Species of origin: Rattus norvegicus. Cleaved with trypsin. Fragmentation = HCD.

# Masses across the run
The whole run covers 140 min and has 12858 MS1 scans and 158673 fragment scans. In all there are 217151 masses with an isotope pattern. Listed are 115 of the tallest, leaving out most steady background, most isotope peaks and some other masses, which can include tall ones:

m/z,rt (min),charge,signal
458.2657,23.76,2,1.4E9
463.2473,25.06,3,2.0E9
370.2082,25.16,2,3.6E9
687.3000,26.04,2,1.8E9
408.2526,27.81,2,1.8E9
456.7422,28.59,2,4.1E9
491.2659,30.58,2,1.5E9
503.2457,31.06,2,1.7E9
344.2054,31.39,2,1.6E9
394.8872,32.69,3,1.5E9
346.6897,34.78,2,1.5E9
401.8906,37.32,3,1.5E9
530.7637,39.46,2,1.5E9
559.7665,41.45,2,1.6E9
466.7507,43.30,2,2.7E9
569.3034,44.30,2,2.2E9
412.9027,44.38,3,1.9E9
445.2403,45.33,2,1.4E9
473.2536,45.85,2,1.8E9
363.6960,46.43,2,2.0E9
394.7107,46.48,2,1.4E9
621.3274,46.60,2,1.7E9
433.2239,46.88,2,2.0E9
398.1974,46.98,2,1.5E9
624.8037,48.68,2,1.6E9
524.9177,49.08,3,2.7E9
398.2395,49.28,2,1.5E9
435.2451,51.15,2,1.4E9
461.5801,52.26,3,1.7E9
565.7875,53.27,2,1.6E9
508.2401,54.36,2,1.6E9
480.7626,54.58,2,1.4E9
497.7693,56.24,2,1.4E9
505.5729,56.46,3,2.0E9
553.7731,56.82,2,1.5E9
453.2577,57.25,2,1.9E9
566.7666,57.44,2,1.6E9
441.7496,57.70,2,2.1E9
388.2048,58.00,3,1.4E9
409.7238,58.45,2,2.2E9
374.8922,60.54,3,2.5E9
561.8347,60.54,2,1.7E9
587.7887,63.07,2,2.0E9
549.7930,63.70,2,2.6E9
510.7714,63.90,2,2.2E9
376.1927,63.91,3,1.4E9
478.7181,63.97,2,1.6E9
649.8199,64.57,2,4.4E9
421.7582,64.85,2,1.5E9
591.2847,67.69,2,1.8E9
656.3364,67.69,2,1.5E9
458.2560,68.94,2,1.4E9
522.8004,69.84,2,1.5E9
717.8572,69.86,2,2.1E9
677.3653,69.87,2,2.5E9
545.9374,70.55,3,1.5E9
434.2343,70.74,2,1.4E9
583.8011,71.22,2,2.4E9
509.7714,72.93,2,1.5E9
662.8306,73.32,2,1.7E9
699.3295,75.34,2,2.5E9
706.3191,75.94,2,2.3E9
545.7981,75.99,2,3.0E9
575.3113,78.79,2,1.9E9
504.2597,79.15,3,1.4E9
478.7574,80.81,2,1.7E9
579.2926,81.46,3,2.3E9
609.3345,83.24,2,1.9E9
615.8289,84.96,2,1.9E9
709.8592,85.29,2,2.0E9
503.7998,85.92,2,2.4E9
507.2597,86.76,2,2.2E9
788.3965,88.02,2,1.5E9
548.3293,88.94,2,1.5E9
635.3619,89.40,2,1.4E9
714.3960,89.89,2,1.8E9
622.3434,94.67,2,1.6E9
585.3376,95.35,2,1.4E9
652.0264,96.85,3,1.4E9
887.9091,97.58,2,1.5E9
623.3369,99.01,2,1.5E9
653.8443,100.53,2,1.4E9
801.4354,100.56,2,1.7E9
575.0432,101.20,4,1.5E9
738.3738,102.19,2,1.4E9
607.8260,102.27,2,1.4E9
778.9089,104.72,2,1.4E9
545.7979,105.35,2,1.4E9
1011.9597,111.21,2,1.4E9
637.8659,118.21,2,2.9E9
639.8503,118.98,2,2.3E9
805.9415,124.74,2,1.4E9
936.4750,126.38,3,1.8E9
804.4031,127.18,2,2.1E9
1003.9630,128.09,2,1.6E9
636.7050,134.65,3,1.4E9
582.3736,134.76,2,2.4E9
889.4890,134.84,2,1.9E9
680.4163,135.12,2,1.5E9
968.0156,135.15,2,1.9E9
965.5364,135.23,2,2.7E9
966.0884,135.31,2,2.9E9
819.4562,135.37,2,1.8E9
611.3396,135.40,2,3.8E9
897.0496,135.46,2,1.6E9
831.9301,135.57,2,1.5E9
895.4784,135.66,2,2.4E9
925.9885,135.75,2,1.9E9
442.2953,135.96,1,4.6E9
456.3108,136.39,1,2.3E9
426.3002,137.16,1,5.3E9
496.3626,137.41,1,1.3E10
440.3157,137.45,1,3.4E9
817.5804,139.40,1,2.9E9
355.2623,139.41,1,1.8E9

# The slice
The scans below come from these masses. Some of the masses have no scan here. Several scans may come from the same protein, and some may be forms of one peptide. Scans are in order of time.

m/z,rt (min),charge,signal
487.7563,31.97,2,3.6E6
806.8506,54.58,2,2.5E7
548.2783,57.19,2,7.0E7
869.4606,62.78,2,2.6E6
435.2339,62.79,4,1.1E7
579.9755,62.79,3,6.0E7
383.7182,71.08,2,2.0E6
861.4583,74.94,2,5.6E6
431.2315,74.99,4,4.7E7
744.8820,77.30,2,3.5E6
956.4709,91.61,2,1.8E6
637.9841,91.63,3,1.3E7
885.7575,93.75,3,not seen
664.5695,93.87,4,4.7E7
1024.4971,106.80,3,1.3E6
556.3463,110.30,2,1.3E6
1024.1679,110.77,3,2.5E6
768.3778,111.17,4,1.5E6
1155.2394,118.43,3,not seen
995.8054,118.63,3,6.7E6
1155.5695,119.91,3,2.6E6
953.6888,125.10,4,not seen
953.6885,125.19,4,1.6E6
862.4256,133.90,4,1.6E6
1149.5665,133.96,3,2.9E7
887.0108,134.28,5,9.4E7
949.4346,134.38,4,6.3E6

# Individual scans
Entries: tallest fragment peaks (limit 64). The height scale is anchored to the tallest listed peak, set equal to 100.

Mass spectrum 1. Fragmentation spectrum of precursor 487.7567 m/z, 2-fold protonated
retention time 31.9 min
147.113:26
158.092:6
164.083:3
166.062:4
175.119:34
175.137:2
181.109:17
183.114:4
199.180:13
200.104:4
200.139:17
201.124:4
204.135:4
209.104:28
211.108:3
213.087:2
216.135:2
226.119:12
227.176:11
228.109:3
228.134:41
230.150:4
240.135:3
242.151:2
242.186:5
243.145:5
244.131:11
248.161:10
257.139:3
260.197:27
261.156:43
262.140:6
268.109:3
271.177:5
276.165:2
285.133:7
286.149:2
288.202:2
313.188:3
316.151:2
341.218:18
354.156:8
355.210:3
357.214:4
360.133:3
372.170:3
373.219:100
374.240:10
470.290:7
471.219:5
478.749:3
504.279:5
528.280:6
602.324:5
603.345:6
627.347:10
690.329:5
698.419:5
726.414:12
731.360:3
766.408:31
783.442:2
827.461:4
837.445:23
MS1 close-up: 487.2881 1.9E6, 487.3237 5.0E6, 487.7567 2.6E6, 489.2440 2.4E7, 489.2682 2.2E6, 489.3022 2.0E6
ID: HAYVVTER [firm]
Source protein: Sarcosine dehydrogenase, mitochondrial (Sardh, Q64380)
Annotation:
y1: 175.119
y4: 504.279
y5: 603.345
y6: 766.408
y7: 837.445
b2: 209.104
b3: 372.170
y1-17: 158.092
y2-18: 286.149
y4-17^2: 244.131
b3-18: 354.156
a2: 181.109
parent-18^2: 478.749

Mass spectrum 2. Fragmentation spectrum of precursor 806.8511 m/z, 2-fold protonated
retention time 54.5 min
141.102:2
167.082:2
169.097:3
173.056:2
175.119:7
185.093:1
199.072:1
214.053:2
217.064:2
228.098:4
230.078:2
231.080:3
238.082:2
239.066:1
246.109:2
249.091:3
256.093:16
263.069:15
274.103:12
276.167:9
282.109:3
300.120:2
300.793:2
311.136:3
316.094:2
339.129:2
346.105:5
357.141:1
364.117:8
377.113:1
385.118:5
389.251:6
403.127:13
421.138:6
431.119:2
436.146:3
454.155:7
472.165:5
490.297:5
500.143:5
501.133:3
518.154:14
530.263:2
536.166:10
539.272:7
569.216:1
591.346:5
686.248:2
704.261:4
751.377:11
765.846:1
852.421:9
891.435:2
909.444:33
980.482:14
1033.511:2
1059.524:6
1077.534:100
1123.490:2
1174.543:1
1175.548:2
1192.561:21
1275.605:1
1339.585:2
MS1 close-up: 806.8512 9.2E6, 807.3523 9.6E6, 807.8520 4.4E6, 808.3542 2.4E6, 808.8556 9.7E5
ID: DGTM(+15.99)DPAGTC(+57.02)TTLTR [firm]
Source protein: Sarcosine dehydrogenase, mitochondrial (Sardh, Q64380)
Annotation:
y1: 175.119
y2: 276.167
y3: 389.251
y4: 490.297
y5: 591.346
y6: 751.377
y7: 852.421
y8: 909.444
y9: 980.482
y10: 1077.534
y10^2: 539.272
y11: 1192.561
y12: 1339.585
b2: 173.056
b3: 274.103
b4: 421.138
b5: 536.166
b7: 704.261
y8-18: 891.435
y10-18: 1059.524
y10-18^2: 530.263
y11-18: 1174.543
y12-64: 1275.605
b3-18: 256.093
b4-64: 357.141
b4-18: 403.127
b5-64: 472.165
b5-18: 518.154
b6-64: 569.216
b7-18: 686.248
a3: 246.109
internal PA-28: 141.102
internal PA: 169.097
internal TM(+15.99)-18: 231.080
internal TM(+15.99): 249.091
internal M(+15.99)D: 263.069
internal TM(+15.99)D-18: 346.105
internal TM(+15.99)D: 364.117

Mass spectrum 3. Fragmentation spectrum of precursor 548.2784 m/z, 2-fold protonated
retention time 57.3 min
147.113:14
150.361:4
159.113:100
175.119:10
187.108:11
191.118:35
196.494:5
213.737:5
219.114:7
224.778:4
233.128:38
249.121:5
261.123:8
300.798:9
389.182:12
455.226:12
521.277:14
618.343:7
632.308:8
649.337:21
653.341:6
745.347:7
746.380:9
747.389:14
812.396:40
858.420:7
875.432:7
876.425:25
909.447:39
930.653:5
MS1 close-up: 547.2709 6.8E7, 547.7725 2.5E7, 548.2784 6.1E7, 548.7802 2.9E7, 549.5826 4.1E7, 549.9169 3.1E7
ID: SVPYQC(+57.02)TLK [firm]
Source protein: Sarcosine dehydrogenase, mitochondrial (Sardh, Q64380)
Annotation:
y1: 147.113
y4: 521.277
y5: 649.337
y6: 812.396
y7: 909.447
y7^2: 455.226
b2: 187.108
y5-17: 632.308
a2: 159.113
internal PY-28: 233.128
internal PY: 261.123
internal PYQ: 389.182

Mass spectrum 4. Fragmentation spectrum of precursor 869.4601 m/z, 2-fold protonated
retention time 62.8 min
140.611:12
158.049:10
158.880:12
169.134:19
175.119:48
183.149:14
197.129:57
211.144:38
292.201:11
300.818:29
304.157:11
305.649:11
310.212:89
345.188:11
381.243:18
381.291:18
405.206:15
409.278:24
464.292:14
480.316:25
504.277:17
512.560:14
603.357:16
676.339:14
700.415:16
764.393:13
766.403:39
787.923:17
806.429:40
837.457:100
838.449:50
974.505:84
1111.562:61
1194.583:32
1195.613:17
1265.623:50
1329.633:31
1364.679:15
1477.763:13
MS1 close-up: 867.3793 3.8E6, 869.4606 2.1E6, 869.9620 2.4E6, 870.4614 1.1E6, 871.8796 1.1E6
Compared with scan 1, this peptide measures about 763.41 Da heavier. The peaks in common include that scan's y1, y4, y5, y6 and y7.
ID: VPLVAM(+15.99)HHAYVVTER [firm]
Source protein: Sarcosine dehydrogenase, mitochondrial (Sardh, Q64380)
Annotation:
y1: 175.119
y2: 304.157
y3: 405.206
y4: 504.277
y5: 603.357
y6: 766.403
y7: 837.457
y8: 974.505
y9: 1111.562
y11: 1329.633
b2: 197.129
b3: 310.212
b4: 409.278
b5: 480.316
b3-18: 292.201
b7-64: 700.415
a2: 169.134
internal PL-28: 183.149
internal PL: 211.144

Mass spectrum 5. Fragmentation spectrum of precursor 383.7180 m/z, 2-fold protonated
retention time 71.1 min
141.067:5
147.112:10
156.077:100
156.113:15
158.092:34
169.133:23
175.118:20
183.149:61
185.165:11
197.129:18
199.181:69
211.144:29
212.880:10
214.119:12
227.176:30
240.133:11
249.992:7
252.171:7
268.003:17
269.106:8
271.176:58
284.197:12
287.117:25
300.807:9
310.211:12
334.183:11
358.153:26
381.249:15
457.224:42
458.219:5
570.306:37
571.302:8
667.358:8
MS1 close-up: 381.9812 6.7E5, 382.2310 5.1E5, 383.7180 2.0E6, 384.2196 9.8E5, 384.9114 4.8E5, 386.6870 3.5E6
Relative to scan 4, this peptide measures about 971.48 Da lighter. The peaks in common include scan 4's b2 and b3. Shifted by that mass: scan 4's y11 to 358.153 (y3 here).
ID: VPLVAMH [firm]
Source protein: Sarcosine dehydrogenase, mitochondrial (Sardh, Q64380)
Annotation:
y1: 156.077
y2: 287.117
y3: 358.153
y4: 457.224
y5: 570.306
y6: 667.358
y6^2: 334.183
b2: 197.129
b3: 310.211
y2-18: 269.106
a2: 169.133
internal LVA: 284.197
internal PLVA: 381.249

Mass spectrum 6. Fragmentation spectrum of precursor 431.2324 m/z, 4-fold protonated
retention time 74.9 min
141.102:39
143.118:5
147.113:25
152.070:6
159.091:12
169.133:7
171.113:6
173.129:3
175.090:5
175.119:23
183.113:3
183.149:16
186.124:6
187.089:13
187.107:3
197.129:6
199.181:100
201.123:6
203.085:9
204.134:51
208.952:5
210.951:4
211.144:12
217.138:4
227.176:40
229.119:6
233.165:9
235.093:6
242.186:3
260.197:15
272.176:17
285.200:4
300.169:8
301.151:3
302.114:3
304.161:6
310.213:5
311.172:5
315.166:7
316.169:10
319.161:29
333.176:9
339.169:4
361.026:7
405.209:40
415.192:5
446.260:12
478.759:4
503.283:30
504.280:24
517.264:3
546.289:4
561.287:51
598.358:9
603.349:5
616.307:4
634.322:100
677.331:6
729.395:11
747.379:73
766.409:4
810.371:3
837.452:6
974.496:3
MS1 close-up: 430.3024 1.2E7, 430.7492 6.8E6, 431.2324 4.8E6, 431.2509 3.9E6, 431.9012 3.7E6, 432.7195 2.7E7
Compared with scan 4, the neutral mass is about 16.01 Da lighter. Recurring here: scan 4's y1, y2, y3, y4, y5, y6, y7 and y8.
ID: VPLVAMHHAYVVTER [good]
Source protein: Sarcosine dehydrogenase, mitochondrial (Sardh, Q64380)
Annotation:
y1: 175.119
y2: 304.161
y3: 405.209
y4: 504.280
y5: 603.349
y6: 766.409
y7: 837.452
y8: 974.496
b2: 197.129
b3: 310.213
b9^2: 478.759
a2: 169.133

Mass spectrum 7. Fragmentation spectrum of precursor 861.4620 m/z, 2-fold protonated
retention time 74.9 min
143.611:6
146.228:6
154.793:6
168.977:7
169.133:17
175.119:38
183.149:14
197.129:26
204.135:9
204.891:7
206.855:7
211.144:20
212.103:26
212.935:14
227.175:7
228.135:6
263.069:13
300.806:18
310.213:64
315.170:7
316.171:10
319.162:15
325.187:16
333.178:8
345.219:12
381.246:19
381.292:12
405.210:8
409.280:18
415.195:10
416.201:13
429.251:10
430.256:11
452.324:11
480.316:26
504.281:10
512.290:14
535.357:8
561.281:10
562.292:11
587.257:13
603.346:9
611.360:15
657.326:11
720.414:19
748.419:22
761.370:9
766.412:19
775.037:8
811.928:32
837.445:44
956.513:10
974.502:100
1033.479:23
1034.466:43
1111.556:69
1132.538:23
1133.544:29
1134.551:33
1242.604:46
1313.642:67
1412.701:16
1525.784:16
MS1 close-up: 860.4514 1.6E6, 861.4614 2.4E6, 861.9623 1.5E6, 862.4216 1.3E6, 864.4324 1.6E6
Same neutral mass as scan 6, at another charge and at about the same time. Recurring here: that scan's b3, y1, y3, y4, y5, y6, y7 and y8.
ID: VPLVAMHHAYVVTER [firm]
Source protein: Sarcosine dehydrogenase, mitochondrial (Sardh, Q64380)
Annotation:
y1: 175.119
y3: 405.210
y4: 504.281
y5: 603.346
y6: 766.412
y7: 837.445
y8: 974.502
y9: 1111.556
y10: 1242.604
y11: 1313.642
y11^2: 657.326
y12: 1412.701
y13: 1525.784
y14^2: 811.928
b2: 197.129
b3: 310.213
b4: 409.280
b5: 480.316
b6: 611.360
b7: 748.419
b9: 956.513
a2: 169.133
a5: 452.324
internal PL-28: 183.149
internal PL: 211.144
internal PLVAM: 512.290

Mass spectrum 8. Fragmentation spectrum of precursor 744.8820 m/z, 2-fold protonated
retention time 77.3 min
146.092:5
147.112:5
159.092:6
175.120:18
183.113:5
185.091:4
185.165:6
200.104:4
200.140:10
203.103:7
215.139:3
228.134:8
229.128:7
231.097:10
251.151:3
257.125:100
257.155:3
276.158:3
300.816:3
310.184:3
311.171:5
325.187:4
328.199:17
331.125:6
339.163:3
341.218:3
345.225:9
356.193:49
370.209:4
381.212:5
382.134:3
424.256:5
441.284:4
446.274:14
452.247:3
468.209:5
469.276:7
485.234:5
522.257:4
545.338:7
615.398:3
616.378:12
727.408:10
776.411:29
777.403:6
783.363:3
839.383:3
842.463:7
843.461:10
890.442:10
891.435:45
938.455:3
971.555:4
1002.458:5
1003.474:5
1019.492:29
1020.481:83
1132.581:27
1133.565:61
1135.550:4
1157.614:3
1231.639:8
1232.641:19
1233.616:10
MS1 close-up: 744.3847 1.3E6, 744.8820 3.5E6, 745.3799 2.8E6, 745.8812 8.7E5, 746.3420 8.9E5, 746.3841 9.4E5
ID: GAQVIEN(+0.98)C(+57.02)AVTGIR [firm]
Source protein: Sarcosine dehydrogenase, mitochondrial (Sardh, Q64380)
Annotation:
y1: 175.120
y3: 345.225
y4: 446.274
y5: 545.338
y6: 616.378
y7: 776.411
y8: 891.435
y9: 1020.481
y10: 1133.565
y11: 1232.641
b3: 257.125
b4: 356.193
b5: 469.276
y3-17: 328.199
y9-18: 1002.458
b4-17: 339.163
b5-17: 452.247
a3: 229.128
a5: 441.284
internal AQ: 200.104
internal QV-28: 200.140
internal QV: 228.134
internal QVI: 341.218

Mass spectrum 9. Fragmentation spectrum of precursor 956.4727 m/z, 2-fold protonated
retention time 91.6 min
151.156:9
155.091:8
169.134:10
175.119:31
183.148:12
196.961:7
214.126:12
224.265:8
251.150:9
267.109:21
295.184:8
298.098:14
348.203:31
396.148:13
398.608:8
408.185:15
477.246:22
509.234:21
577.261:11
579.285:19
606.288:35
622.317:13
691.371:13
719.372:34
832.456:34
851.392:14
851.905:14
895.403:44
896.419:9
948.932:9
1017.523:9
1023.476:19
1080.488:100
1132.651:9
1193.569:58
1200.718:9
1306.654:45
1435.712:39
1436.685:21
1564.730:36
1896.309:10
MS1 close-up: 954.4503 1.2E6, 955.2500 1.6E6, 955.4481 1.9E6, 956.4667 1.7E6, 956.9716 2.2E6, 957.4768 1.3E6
ID: PLHEELLGQGC(+57.02)VFQER [firm]
Source protein: Sarcosine dehydrogenase, mitochondrial (Sardh, Q64380)
Annotation:
y1: 175.119
y4: 579.285
y7: 895.403
y8: 1023.476
y9: 1080.488
y10: 1193.569
y11: 1306.654
y12: 1435.712
y13: 1564.730
y14^2: 851.392
b3: 348.203
b4: 477.246
b5: 606.288
b6: 719.372
b7: 832.456
b9: 1017.523
a2: 183.148
internal LH: 251.150
internal HE: 267.109
internal HEE: 396.148
internal LHEE: 509.234

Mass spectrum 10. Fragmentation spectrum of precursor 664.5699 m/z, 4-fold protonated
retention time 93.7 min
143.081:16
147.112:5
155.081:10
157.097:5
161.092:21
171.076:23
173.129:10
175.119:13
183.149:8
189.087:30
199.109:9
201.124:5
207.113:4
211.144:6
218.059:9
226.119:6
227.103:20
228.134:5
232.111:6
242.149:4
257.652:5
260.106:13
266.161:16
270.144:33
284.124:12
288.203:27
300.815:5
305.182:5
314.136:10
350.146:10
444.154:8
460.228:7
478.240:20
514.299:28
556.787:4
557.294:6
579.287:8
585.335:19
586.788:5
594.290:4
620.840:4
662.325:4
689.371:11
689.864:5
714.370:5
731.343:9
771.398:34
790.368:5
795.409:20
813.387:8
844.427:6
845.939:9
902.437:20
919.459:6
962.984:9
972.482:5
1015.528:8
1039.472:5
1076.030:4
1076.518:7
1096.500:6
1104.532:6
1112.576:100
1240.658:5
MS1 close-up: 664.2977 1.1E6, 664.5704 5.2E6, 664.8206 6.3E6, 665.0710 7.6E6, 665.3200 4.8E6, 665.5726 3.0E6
ID: STVC(+57.02)GPESFTPDHKPLMGEAPELR [firm]
Source protein: Sarcosine dehydrogenase, mitochondrial (Sardh, Q64380)
Annotation:
y1: 175.119
y2: 288.203
y4: 514.299
y4^2: 257.652
y5: 585.335
y6: 714.370
y7: 771.398
y8: 902.437
y9: 1015.528
y10: 1112.576
y10^2: 556.787
y11: 1240.658
y11^2: 620.840
y12^2: 689.371
y14^2: 795.409
y15^2: 845.939
y16^2: 919.459
y17^2: 962.984
y19^2: 1076.030
y20^2: 1104.532
b2: 189.087
b2-18: 171.076
b3-18: 270.144
a2: 161.092
internal GP: 155.081
internal TV-28: 173.129
internal PL-28: 183.149
internal TP: 199.109
internal TV: 201.124
internal PL: 211.144
internal C(+57.02)G: 218.059
internal PE: 227.103
internal VC(+57.02)-28: 232.111
internal VC(+57.02): 260.106
internal HK: 266.161
internal GPE: 284.124
internal PES: 314.136
internal PDH: 350.146
internal C(+57.02)GPE: 444.154
internal PDHK: 478.240
y10^2 M+1: 557.294

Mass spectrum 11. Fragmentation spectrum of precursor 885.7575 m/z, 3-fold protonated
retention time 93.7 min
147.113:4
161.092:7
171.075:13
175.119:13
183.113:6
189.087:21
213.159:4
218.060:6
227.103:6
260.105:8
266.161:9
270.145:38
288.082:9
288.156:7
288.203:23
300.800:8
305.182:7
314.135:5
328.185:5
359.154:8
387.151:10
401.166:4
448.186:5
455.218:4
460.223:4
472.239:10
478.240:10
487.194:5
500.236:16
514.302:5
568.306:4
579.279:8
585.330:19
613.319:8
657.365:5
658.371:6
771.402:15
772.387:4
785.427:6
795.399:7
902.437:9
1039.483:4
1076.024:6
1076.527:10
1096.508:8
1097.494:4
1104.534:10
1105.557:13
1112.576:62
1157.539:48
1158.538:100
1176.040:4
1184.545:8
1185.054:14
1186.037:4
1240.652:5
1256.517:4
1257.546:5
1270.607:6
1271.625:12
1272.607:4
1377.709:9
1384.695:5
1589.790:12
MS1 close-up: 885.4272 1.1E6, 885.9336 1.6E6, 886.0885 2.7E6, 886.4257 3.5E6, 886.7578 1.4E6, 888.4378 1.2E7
The same neutral mass as scan 10, in a different charge state and at about the same time. Shared peaks include scan 10's y5, y7, y8, y10, y11, y14^2, y19^2 and y20^2.
ID: STVC(+57.02)GPESFTPDHKPLMGEAPELR [firm]
Source protein: Sarcosine dehydrogenase, mitochondrial (Sardh, Q64380)
Annotation:
y1: 175.119
y2: 288.203
y4: 514.302
y5: 585.330
y7: 771.402
y8: 902.437
y10: 1112.576
y11: 1240.652
y12: 1377.709
y14: 1589.790
y14^2: 795.399
y19^2: 1076.024
y20^2: 1104.534
b2: 189.087
b3: 288.156
b4: 448.186
b22^2: 1184.545
y5-17: 568.306
b2-18: 171.075
b3-18: 270.145
b5-18: 487.194
b22-17^2: 1176.040
a2: 161.092
internal C(+57.02)G: 218.060
internal PE: 227.103
internal VC(+57.02): 260.105
internal HK: 266.161
internal PES: 314.135
internal PDHK: 478.240
y19^2 M+1: 1076.527
b22^2 M+1: 1185.054

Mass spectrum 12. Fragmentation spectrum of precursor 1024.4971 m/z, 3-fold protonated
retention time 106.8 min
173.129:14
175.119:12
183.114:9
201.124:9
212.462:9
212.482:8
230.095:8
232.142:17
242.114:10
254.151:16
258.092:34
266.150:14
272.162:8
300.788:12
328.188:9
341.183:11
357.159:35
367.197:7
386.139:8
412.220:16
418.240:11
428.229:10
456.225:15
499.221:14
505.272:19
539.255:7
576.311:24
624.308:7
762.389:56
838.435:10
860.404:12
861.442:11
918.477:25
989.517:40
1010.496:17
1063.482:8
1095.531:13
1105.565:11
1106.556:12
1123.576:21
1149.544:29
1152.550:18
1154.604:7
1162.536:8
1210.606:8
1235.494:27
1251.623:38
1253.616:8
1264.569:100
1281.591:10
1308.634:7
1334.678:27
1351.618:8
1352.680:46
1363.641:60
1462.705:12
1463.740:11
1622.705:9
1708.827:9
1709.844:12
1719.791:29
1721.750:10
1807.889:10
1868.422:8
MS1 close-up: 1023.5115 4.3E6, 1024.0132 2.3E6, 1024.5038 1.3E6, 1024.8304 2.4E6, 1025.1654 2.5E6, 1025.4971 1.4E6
ID: VTAVETQHGSIQTPC(+57.02)VVN(+0.98)C(+57.02)AGVWASSVGR [firm]
Source protein: Sarcosine dehydrogenase, mitochondrial (Sardh, Q64380)
Annotation:
y1: 175.119
y2: 232.142
y4: 418.240
y5: 505.272
y6: 576.311
y7: 762.389
y9: 918.477
y10: 989.517
y11: 1149.544
y12: 1264.569
y13: 1363.641
y14: 1462.705
y16: 1719.791
y16^2: 860.404
b2: 201.124
b3: 272.162
b10: 1010.496
b11: 1123.576
b12: 1251.623
b13: 1352.680
b16: 1708.827
b17: 1807.889
b2-18: 183.114
b3-18: 254.151
b11-18: 1105.565
b11-17: 1106.556
b13-18: 1334.678
a2: 173.129
internal PC(+57.02)-28: 230.095
internal PC(+57.02): 258.092
internal PC(+57.02)V: 357.159
internal PC(+57.02)VV: 456.225
b16 M+1: 1709.844

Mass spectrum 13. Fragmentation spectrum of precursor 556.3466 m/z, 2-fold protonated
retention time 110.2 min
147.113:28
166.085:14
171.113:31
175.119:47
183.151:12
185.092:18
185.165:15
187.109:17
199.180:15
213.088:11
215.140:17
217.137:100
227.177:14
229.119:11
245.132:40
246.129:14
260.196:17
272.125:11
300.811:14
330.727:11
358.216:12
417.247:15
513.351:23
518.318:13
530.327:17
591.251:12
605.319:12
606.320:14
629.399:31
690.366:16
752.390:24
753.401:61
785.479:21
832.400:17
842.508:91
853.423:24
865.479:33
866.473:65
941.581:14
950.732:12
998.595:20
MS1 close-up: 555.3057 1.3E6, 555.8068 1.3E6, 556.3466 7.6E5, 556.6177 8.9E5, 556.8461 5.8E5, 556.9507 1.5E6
ID: LGVGGVVLLER [firm]
Source protein: Sarcosine dehydrogenase, mitochondrial (Sardh, Q64380)
Annotation:
y1: 175.119
y3: 417.247
y4: 530.327
y5: 629.399
y7: 785.479
y8: 842.508
y9: 941.581
y10: 998.595
b2: 171.113

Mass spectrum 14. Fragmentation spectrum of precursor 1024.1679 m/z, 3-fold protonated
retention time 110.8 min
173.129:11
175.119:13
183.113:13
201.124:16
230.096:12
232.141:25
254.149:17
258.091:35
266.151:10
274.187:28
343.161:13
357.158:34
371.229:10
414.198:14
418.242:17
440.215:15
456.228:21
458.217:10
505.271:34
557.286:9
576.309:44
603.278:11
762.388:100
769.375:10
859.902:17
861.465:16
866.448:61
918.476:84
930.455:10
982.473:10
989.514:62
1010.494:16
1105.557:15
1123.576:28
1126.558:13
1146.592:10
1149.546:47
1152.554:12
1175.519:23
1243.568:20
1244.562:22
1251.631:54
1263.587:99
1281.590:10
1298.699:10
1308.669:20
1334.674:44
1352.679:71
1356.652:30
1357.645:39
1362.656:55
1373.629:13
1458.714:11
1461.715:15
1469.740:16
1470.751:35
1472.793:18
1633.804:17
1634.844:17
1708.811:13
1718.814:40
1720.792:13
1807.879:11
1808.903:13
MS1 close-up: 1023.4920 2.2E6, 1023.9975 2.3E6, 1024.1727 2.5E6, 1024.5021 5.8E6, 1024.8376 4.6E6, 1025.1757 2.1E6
Compared with scan 12, the neutral mass is about 0.99 Da lighter. The peaks in common include that scan's y2, y4, y5, y6, y7, y9, y10 and y11. Shifted by that mass, divided by the ion's charge: scan 12's y12 to 1263.587, y13 to 1362.656, y14 to 1461.715, y16 to 1718.814, y16^2 to 859.902.
ID: VTAVETQHGSIQTPC(+57.02)VVNC(+57.02)AGVWASSVGR [firm]
Source protein: Sarcosine dehydrogenase, mitochondrial (Sardh, Q64380)
Annotation:
y1: 175.119
y2: 232.141
y4: 418.242
y5: 505.271
y6: 576.309
y7: 762.388
y8: 861.465
y9: 918.476
y10: 989.514
y11: 1149.546
y12: 1263.587
y13: 1362.656
y14: 1461.715
y16: 1718.814
y16^2: 859.902
b2: 201.124
b4: 371.229
b8: 866.448
b10: 1010.494
b11: 1123.576
b12: 1251.631
b13: 1352.679
b16: 1708.811
b17: 1807.879
b2-18: 183.113
b3-18: 254.149
b11-18: 1105.557
b13-18: 1334.674
a2: 173.129
internal PC(+57.02)-28: 230.096
internal PC(+57.02): 258.091
internal PC(+57.02)V: 357.158
internal PC(+57.02)VV: 456.228

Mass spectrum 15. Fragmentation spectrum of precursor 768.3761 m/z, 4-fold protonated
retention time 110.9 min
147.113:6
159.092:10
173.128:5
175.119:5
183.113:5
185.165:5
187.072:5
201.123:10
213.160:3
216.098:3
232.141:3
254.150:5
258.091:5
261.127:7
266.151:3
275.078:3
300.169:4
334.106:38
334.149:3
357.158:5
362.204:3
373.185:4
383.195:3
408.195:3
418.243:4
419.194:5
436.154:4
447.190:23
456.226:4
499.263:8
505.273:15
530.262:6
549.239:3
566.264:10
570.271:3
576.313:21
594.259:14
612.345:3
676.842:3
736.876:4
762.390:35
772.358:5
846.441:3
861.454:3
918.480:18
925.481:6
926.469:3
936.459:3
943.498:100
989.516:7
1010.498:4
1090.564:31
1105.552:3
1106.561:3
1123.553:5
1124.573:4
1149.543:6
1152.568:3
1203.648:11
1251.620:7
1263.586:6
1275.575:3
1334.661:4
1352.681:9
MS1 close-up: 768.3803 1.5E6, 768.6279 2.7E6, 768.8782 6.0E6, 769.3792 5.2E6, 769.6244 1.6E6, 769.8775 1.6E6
The same neutral mass as scan 14, in a different charge state and at about the same time. Recurring here: scan 14's y5, y6, y7, y8, y9, y10, y11 and y12.
ID: VTAVETQHGSIQTPC(+57.02)VVNC(+57.02)AGVWASSVGR [firm]
Source protein: Sarcosine dehydrogenase, mitochondrial (Sardh, Q64380)
Annotation:
y1: 175.119
y2: 232.141
y4: 418.243
y5: 505.273
y6: 576.313
y7: 762.390
y8: 861.454
y9: 918.480
y10: 989.516
y11: 1149.543
y12: 1263.586
b2: 201.123
b10: 1010.498
b12: 1251.620
b13: 1352.681
b13^2: 676.842
y7-17^2: 373.185
y11-18^2: 566.264
b2-18: 183.113
b3-18: 254.150
b11-18: 1105.552
b11-17: 1106.561
b13-18: 1334.661
a2: 173.128
internal PC(+57.02)V: 357.158
internal PC(+57.02)VV: 456.226
internal PC(+57.02)VVN: 570.271
immonium W: 159.092

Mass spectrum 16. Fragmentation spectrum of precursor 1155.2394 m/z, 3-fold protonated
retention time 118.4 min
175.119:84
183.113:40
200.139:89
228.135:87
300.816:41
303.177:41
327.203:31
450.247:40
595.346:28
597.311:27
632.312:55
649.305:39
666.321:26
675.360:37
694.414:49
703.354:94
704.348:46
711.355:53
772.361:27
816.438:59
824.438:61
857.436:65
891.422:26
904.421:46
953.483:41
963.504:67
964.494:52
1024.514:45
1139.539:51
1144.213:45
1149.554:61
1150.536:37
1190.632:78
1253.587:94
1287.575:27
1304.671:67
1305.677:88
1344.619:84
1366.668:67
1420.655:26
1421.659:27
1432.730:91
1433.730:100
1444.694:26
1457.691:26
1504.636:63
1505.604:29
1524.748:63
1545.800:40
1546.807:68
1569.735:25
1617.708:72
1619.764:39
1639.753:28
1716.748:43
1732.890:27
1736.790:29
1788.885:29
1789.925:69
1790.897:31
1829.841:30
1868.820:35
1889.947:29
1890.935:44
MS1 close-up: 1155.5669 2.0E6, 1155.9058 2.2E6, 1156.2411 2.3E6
ID: QVVSHDLEEETGLHTGWIQNGGLFIASNQQR [firm]
Source protein: Sarcosine dehydrogenase, mitochondrial (Sardh, Q64380)
Annotation:
y1: 175.119
y2: 303.177
y5: 632.312
y6: 703.354
y7: 816.438
y8: 963.504
y11: 1190.632
y12: 1304.671
y13: 1432.730
y14: 1545.800
y17: 1889.947
b2: 228.135
b3: 327.203
b6: 666.321
y15-18^2: 857.436
b6-17: 649.305
b8-17: 891.422
b13-17: 1420.655
a2: 200.139
parent-17^3: 1149.554
y12 M+1: 1305.677
b13-17 M+1: 1421.659
y13 M+1: 1433.730
y14 M+1: 1546.807
y17 M+1: 1890.935

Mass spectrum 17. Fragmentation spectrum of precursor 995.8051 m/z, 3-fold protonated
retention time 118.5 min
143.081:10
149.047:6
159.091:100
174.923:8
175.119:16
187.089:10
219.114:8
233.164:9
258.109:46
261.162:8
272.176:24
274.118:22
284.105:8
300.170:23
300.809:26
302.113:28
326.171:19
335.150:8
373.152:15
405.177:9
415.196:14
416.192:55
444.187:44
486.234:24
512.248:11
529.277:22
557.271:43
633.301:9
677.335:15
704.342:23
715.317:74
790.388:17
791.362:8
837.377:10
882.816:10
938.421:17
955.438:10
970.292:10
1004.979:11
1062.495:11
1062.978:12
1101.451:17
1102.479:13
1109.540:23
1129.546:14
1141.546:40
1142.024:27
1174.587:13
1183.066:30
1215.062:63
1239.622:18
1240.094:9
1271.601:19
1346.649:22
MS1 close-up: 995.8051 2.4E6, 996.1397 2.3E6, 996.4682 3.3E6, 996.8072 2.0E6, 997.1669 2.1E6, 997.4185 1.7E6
ID: AADWLFSADVNRPPGSTVYTC(+57.02)M(+15.99)LNQR [firm]
Source protein: a variant or close relative of Sarcosine dehydrogenase, mitochondrial (Sardh, Q64380)
Annotation:
y1: 175.119
y5: 677.335
y6: 837.377
y7: 938.421
y16^2: 955.438
y17^2: 1004.979
y18^2: 1062.495
y20^2: 1141.546
y21^2: 1215.062
y22^2: 1271.601
b2: 143.081
b3: 258.109
b4: 444.187
b5: 557.271
b6: 704.342
b7: 791.362
b12: 1346.649
y20-64^2: 1109.540
y21-64^2: 1183.066
b15-18^2: 790.388
a4: 416.192
a5: 529.277
internal WL-28: 272.176
internal DW-28: 274.118
internal WL: 300.170
internal DW: 302.113
internal ADW: 373.152
internal DWL: 415.196
internal ADWL: 486.234
immonium W: 159.091

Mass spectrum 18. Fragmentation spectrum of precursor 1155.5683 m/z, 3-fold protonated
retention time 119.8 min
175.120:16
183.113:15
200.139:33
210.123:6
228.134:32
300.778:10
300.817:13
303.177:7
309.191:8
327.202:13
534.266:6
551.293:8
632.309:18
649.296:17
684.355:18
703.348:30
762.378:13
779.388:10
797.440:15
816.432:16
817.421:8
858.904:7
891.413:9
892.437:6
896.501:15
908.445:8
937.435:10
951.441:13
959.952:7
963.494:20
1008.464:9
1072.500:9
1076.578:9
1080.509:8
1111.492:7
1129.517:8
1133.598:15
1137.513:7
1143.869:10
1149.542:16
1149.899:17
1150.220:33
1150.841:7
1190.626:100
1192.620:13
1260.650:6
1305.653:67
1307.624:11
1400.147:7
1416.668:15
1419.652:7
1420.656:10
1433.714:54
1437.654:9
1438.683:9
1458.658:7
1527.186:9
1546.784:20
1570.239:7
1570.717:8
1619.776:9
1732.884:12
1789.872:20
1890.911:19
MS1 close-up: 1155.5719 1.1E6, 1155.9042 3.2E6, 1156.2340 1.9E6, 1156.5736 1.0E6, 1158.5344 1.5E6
Against scan 16, the neutral mass is about 0.99 Da heavier. Shared peaks include scan 16's b3, y1, y2, y5, y6, y7, y8 and y11. Moved by the same mass: that scan's y12 to 1305.653, y13 to 1433.714, y14 to 1546.784.
ID: QVVSHDLEEETGLHTGWIQN(+0.98)GGLFIASNQQR [firm]
Source protein: Sarcosine dehydrogenase, mitochondrial (Sardh, Q64380)
Annotation:
y1: 175.120
y2: 303.177
y5: 632.309
y6: 703.348
y7: 816.432
y8: 963.494
y9: 1076.578
y10: 1133.598
y11: 1190.626
y12: 1305.653
y13: 1433.714
y14: 1546.784
y15: 1732.884
y16: 1789.872
b2: 228.134
b3: 327.202
b5: 551.293
b8: 908.445
b17^2: 959.952
b19^2: 1080.509
y13-17: 1416.668
b2-18: 210.123
b3-18: 309.191
b5-17: 534.266
b6-17: 649.296
b7-17: 762.378
b8-17: 891.413
b13-17: 1420.656
b17-17^2: 951.441
b20-17^2: 1129.517
a2: 200.139
parent-17^3: 1149.899

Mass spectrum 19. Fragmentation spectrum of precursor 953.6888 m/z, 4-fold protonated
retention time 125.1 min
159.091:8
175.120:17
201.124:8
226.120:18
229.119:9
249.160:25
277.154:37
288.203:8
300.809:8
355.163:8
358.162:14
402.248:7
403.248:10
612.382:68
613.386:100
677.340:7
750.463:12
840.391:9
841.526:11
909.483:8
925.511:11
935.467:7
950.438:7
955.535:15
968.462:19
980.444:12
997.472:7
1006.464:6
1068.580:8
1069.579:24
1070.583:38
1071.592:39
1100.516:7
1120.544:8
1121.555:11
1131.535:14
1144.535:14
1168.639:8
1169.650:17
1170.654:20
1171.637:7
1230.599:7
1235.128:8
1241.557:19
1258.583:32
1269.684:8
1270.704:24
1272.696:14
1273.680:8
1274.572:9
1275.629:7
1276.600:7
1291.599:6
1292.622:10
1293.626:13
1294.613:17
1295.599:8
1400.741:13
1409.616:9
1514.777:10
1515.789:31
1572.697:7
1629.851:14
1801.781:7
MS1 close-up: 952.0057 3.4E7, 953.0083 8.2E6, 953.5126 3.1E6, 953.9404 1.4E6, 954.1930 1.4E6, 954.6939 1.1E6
ID: QGWERPGWFNPQETAQVLDYDYYGAYGHQAHK [good]
Source protein: Sarcosine dehydrogenase, mitochondrial (Sardh, Q64380)
Annotation:
y6: 677.340
y9: 968.462
y10: 1131.535
y11: 1294.613
y12: 1409.616
y13: 1572.697
y16^2: 950.438
y19^2: 1100.516
b8: 997.472
b9: 1144.535
b10: 1258.583
b17^2: 1006.464
b19^2: 1120.544
b8-17: 980.444
b10-17: 1241.557
immonium W: 159.091

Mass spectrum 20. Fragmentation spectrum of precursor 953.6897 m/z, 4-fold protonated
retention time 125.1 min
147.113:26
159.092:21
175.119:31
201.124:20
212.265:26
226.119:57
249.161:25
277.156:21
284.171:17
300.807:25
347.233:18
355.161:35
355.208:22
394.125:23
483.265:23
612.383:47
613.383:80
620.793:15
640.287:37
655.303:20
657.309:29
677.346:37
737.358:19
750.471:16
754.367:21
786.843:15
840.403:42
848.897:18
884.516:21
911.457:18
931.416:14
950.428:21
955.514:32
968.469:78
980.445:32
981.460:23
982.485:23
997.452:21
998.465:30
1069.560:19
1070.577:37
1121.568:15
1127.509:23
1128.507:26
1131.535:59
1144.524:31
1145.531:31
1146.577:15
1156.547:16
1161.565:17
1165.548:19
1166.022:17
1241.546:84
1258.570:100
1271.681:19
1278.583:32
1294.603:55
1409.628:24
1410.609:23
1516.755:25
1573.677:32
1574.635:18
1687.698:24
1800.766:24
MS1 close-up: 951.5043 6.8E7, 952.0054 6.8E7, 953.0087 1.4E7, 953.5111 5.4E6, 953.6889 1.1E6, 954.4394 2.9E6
Same precursor as scan 19 and at about the same time. The peaks in common include that scan's b9, b10, y6, y9, y10, y11, y12 and y16^2.
ID: QGWERPGWFNPQETAQVLDYDYYGAYGHQAHK [firm]
Source protein: Sarcosine dehydrogenase, mitochondrial (Sardh, Q64380)
Annotation:
y1: 147.113
y2: 284.171
y3: 355.208
y4: 483.265
y6: 677.346
y7: 840.403
y8: 911.457
y9: 968.469
y10: 1131.535
y11: 1294.603
y12: 1409.628
y13^2: 786.843
y14: 1687.698
y15: 1800.766
y16^2: 950.428
b5: 657.309
b6: 754.367
b8: 997.452
b9: 1144.524
b10: 1258.570
b5-17: 640.287
b8-17: 980.445
b9-17: 1127.509
b10-17: 1241.546
b10-18^2: 620.793
internal PQ: 226.119
internal PQE: 355.161
internal DYD: 394.125
internal PQETAQ: 655.303
immonium W: 159.092
b9-17 M+1: 1128.507
b9 M+1: 1145.531

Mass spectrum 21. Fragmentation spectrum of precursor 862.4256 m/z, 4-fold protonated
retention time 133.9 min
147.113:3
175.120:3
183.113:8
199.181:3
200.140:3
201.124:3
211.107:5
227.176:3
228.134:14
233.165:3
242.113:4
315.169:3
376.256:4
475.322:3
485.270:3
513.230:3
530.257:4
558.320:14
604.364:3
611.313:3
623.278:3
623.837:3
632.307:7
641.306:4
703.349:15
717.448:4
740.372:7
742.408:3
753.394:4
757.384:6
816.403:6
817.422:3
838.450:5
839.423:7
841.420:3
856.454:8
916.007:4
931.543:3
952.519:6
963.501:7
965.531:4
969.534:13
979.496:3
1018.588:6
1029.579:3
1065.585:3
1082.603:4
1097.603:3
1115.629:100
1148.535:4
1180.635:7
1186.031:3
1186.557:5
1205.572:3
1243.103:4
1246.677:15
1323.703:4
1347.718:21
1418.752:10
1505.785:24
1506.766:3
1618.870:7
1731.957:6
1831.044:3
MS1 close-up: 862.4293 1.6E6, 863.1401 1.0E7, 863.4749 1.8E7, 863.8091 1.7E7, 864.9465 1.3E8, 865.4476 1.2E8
Against scan 16, this peptide measures about 17.02 Da lighter. Shared peaks include scan 16's y1, y5, y6 and y8. Moved by the same mass: scan 16's b2 to 211.107.
ID: (-17.03)-QVVSHDLEEETGLHTGWIQNGGLFIASNQQR [tentative]
Source protein: Sarcosine dehydrogenase, mitochondrial (Sardh, Q64380), if the peptide is right
Annotation:
y1: 175.120
y5: 632.307
y6: 703.349
y8: 963.501
b2: 211.107
b22^2: 1186.031
b21-18^2: 1148.535
a2: 183.113

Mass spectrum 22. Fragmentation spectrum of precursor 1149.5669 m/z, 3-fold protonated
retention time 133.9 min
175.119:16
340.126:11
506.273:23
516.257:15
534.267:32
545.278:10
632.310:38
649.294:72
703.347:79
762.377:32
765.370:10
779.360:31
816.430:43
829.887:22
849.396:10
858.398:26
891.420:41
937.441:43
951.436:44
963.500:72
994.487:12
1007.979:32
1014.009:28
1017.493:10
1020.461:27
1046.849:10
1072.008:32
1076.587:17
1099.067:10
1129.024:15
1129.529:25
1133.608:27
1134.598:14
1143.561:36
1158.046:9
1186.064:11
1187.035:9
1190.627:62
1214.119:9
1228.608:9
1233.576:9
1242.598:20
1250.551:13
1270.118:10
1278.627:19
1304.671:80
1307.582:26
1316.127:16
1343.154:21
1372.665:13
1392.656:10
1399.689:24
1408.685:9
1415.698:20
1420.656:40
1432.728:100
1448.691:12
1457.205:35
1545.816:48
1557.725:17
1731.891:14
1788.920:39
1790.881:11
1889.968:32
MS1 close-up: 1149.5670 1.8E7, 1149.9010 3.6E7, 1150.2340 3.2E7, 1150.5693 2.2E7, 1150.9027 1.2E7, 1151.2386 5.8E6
Against scan 16, the neutral mass is about 17.02 Da lighter. The peaks in common include scan 16's y6, y7, y8, y11, y12, y13, y14 and y17. Shifted by that mass: that scan's b6 to 649.294.
ID: (-17.03)-QVVSHDLEEETGLHTGWIQNGGLFIASNQQR [firm]
Source protein: Sarcosine dehydrogenase, mitochondrial (Sardh, Q64380)
Annotation:
y1: 175.119
y4: 545.278
y5: 632.310
y6: 703.347
y7: 816.430
y8: 963.500
y9: 1076.587
y10: 1133.608
y11: 1190.627
y12: 1304.671
y13: 1432.728
y14: 1545.816
y15: 1731.891
y16: 1788.920
y17: 1889.968
y18^2: 1014.009
y20^2: 1099.067
y22^2: 1214.119
y23^2: 1278.627
y24^2: 1343.154
y25^2: 1399.689
y26^2: 1457.205
b5: 534.267
b6: 649.294
b7: 762.377
b8: 891.420
b9: 1020.461
b11: 1250.551
b12: 1307.582
b13: 1420.656
b14: 1557.725
b14^2: 779.360
b15^2: 829.887
b16^2: 858.398
b17^2: 951.436
b18^2: 1007.979
b19^2: 1072.008
b20^2: 1129.024
b23^2: 1242.598
b24^2: 1316.127
b25^2: 1372.665
y13-17: 1415.698
y23-17^2: 1270.118
y26-17^2: 1448.691
b5-18: 516.257
b16-18^2: 849.396
b23-18^2: 1233.576
a5: 506.273
a13: 1392.656
parent-18^3: 1143.561
internal SHD: 340.126
b20^2 M+1: 1129.529

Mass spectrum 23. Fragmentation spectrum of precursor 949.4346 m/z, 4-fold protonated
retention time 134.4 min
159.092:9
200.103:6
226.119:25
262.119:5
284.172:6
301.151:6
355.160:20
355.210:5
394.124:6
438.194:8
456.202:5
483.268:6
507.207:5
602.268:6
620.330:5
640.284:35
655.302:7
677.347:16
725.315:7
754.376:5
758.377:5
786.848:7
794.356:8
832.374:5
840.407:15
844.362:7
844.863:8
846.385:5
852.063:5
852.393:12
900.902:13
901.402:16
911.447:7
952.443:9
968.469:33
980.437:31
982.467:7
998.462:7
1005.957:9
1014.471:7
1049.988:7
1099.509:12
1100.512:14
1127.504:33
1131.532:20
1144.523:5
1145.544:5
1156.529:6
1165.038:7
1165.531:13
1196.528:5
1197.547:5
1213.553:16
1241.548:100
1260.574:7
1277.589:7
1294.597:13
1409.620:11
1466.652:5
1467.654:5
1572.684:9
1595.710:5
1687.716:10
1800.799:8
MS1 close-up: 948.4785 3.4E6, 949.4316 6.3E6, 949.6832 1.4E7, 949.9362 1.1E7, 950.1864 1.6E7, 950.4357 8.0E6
Relative to scan 19, this peptide measures about 17.02 Da lighter. The peaks in common include that scan's y6, y9, y10, y11, y12, y13 and y19^2. Moved by the same mass: scan 19's b8 to 980.437, b9 to 1127.504, b10 to 1241.548.
ID: (-17.03)-QGWERPGWFNPQETAQVLDYDYYGAYGHQAHK [firm]
Source protein: Sarcosine dehydrogenase, mitochondrial (Sardh, Q64380)
Annotation:
y2: 284.172
y3: 355.210
y4: 483.268
y5: 620.330
y6: 677.347
y7: 840.407
y8: 911.447
y9: 968.469
y10: 1131.532
y11: 1294.597
y12: 1409.620
y13: 1572.684
y13^2: 786.848
y14: 1687.716
y14^2: 844.362
y15: 1800.799
y15^2: 900.902
y17^2: 1014.471
y18^2: 1049.988
y19^2: 1100.512
y20^2: 1165.038
y22^2: 1277.589
y22^3: 852.063
b5: 640.284
b7: 794.356
b8: 980.437
b9: 1127.504
b10: 1241.548
b12: 1466.652
b13: 1595.710
y17-17^2: 1005.957
y20-17^2: 1156.529
b12-17^2: 725.315
a8: 952.443
a9: 1099.509
a10: 1213.553
internal AQ: 200.103
internal PQ: 226.119
internal FN: 262.119
internal TAQ: 301.151
internal PQE: 355.160
internal DYD: 394.124
internal LDYD: 507.207
internal PQETAQ: 655.302
immonium W: 159.092
y14^2 M+1: 844.863
y22^3 M+1: 852.393
y15^2 M+1: 901.402
y20^2 M+1: 1165.531
b12 M+1: 1467.654

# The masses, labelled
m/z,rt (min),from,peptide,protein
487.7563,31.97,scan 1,HAYVVTER,Sardh
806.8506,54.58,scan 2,DGTM(+15.99)DPAGTC(+57.02)TTLTR,Sardh
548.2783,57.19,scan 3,SVPYQC(+57.02)TLK,Sardh
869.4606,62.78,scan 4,VPLVAM(+15.99)HHAYVVTER,Sardh
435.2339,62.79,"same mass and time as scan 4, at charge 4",VPLVAM(+15.99)HHAYVVTER,Sardh
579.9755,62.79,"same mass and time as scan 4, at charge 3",VPLVAM(+15.99)HHAYVVTER,Sardh
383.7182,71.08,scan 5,VPLVAMH,Sardh
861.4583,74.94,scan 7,VPLVAMHHAYVVTER,Sardh
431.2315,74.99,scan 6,VPLVAMHHAYVVTER,Sardh
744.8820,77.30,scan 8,GAQVIEN(+0.98)C(+57.02)AVTGIR,Sardh
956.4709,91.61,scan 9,PLHEELLGQGC(+57.02)VFQER,Sardh
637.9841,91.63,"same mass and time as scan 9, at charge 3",PLHEELLGQGC(+57.02)VFQER,Sardh
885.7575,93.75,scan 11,STVC(+57.02)GPESFTPDHKPLMGEAPELR,Sardh
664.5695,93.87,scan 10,STVC(+57.02)GPESFTPDHKPLMGEAPELR,Sardh
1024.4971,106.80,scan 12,VTAVETQHGSIQTPC(+57.02)VVN(+0.98)C(+57.02)AGVWASSVGR,Sardh
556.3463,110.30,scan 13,LGVGGVVLLER,Sardh
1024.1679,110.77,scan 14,VTAVETQHGSIQTPC(+57.02)VVNC(+57.02)AGVWASSVGR,Sardh
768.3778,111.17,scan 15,VTAVETQHGSIQTPC(+57.02)VVNC(+57.02)AGVWASSVGR,Sardh
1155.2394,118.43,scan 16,QVVSHDLEEETGLHTGWIQNGGLFIASNQQR,Sardh
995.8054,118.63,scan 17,AADWLFSADVNRPPGSTVYTC(+57.02)M(+15.99)LNQR,a variant or close relative of Sardh
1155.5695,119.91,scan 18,QVVSHDLEEETGLHTGWIQN(+0.98)GGLFIASNQQR,Sardh
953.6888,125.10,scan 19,QGWERPGWFNPQETAQVLDYDYYGAYGHQAHK,Sardh
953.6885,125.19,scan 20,QGWERPGWFNPQETAQVLDYDYYGAYGHQAHK,Sardh
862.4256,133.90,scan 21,(-17.03)-QVVSHDLEEETGLHTGWIQNGGLFIASNQQR (uncertain),"Sardh, if the peptide is right"
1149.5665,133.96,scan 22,(-17.03)-QVVSHDLEEETGLHTGWIQNGGLFIASNQQR,Sardh
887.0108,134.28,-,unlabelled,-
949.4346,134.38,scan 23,(-17.03)-QGWERPGWFNPQETAQVLDYDYYGAYGHQAHK,Sardh

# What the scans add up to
- Scans 1, 2, 3, 4, 5, 6, 7, 8, 9, 10, 11, 12, 13, 14, 15, 16, 17, 18, 19, 20, 22 and 23: 13 peptides of Sarcosine dehydrogenase, mitochondrial (Sardh, Q64380) or of its close relatives. Scan 21 may belong here too.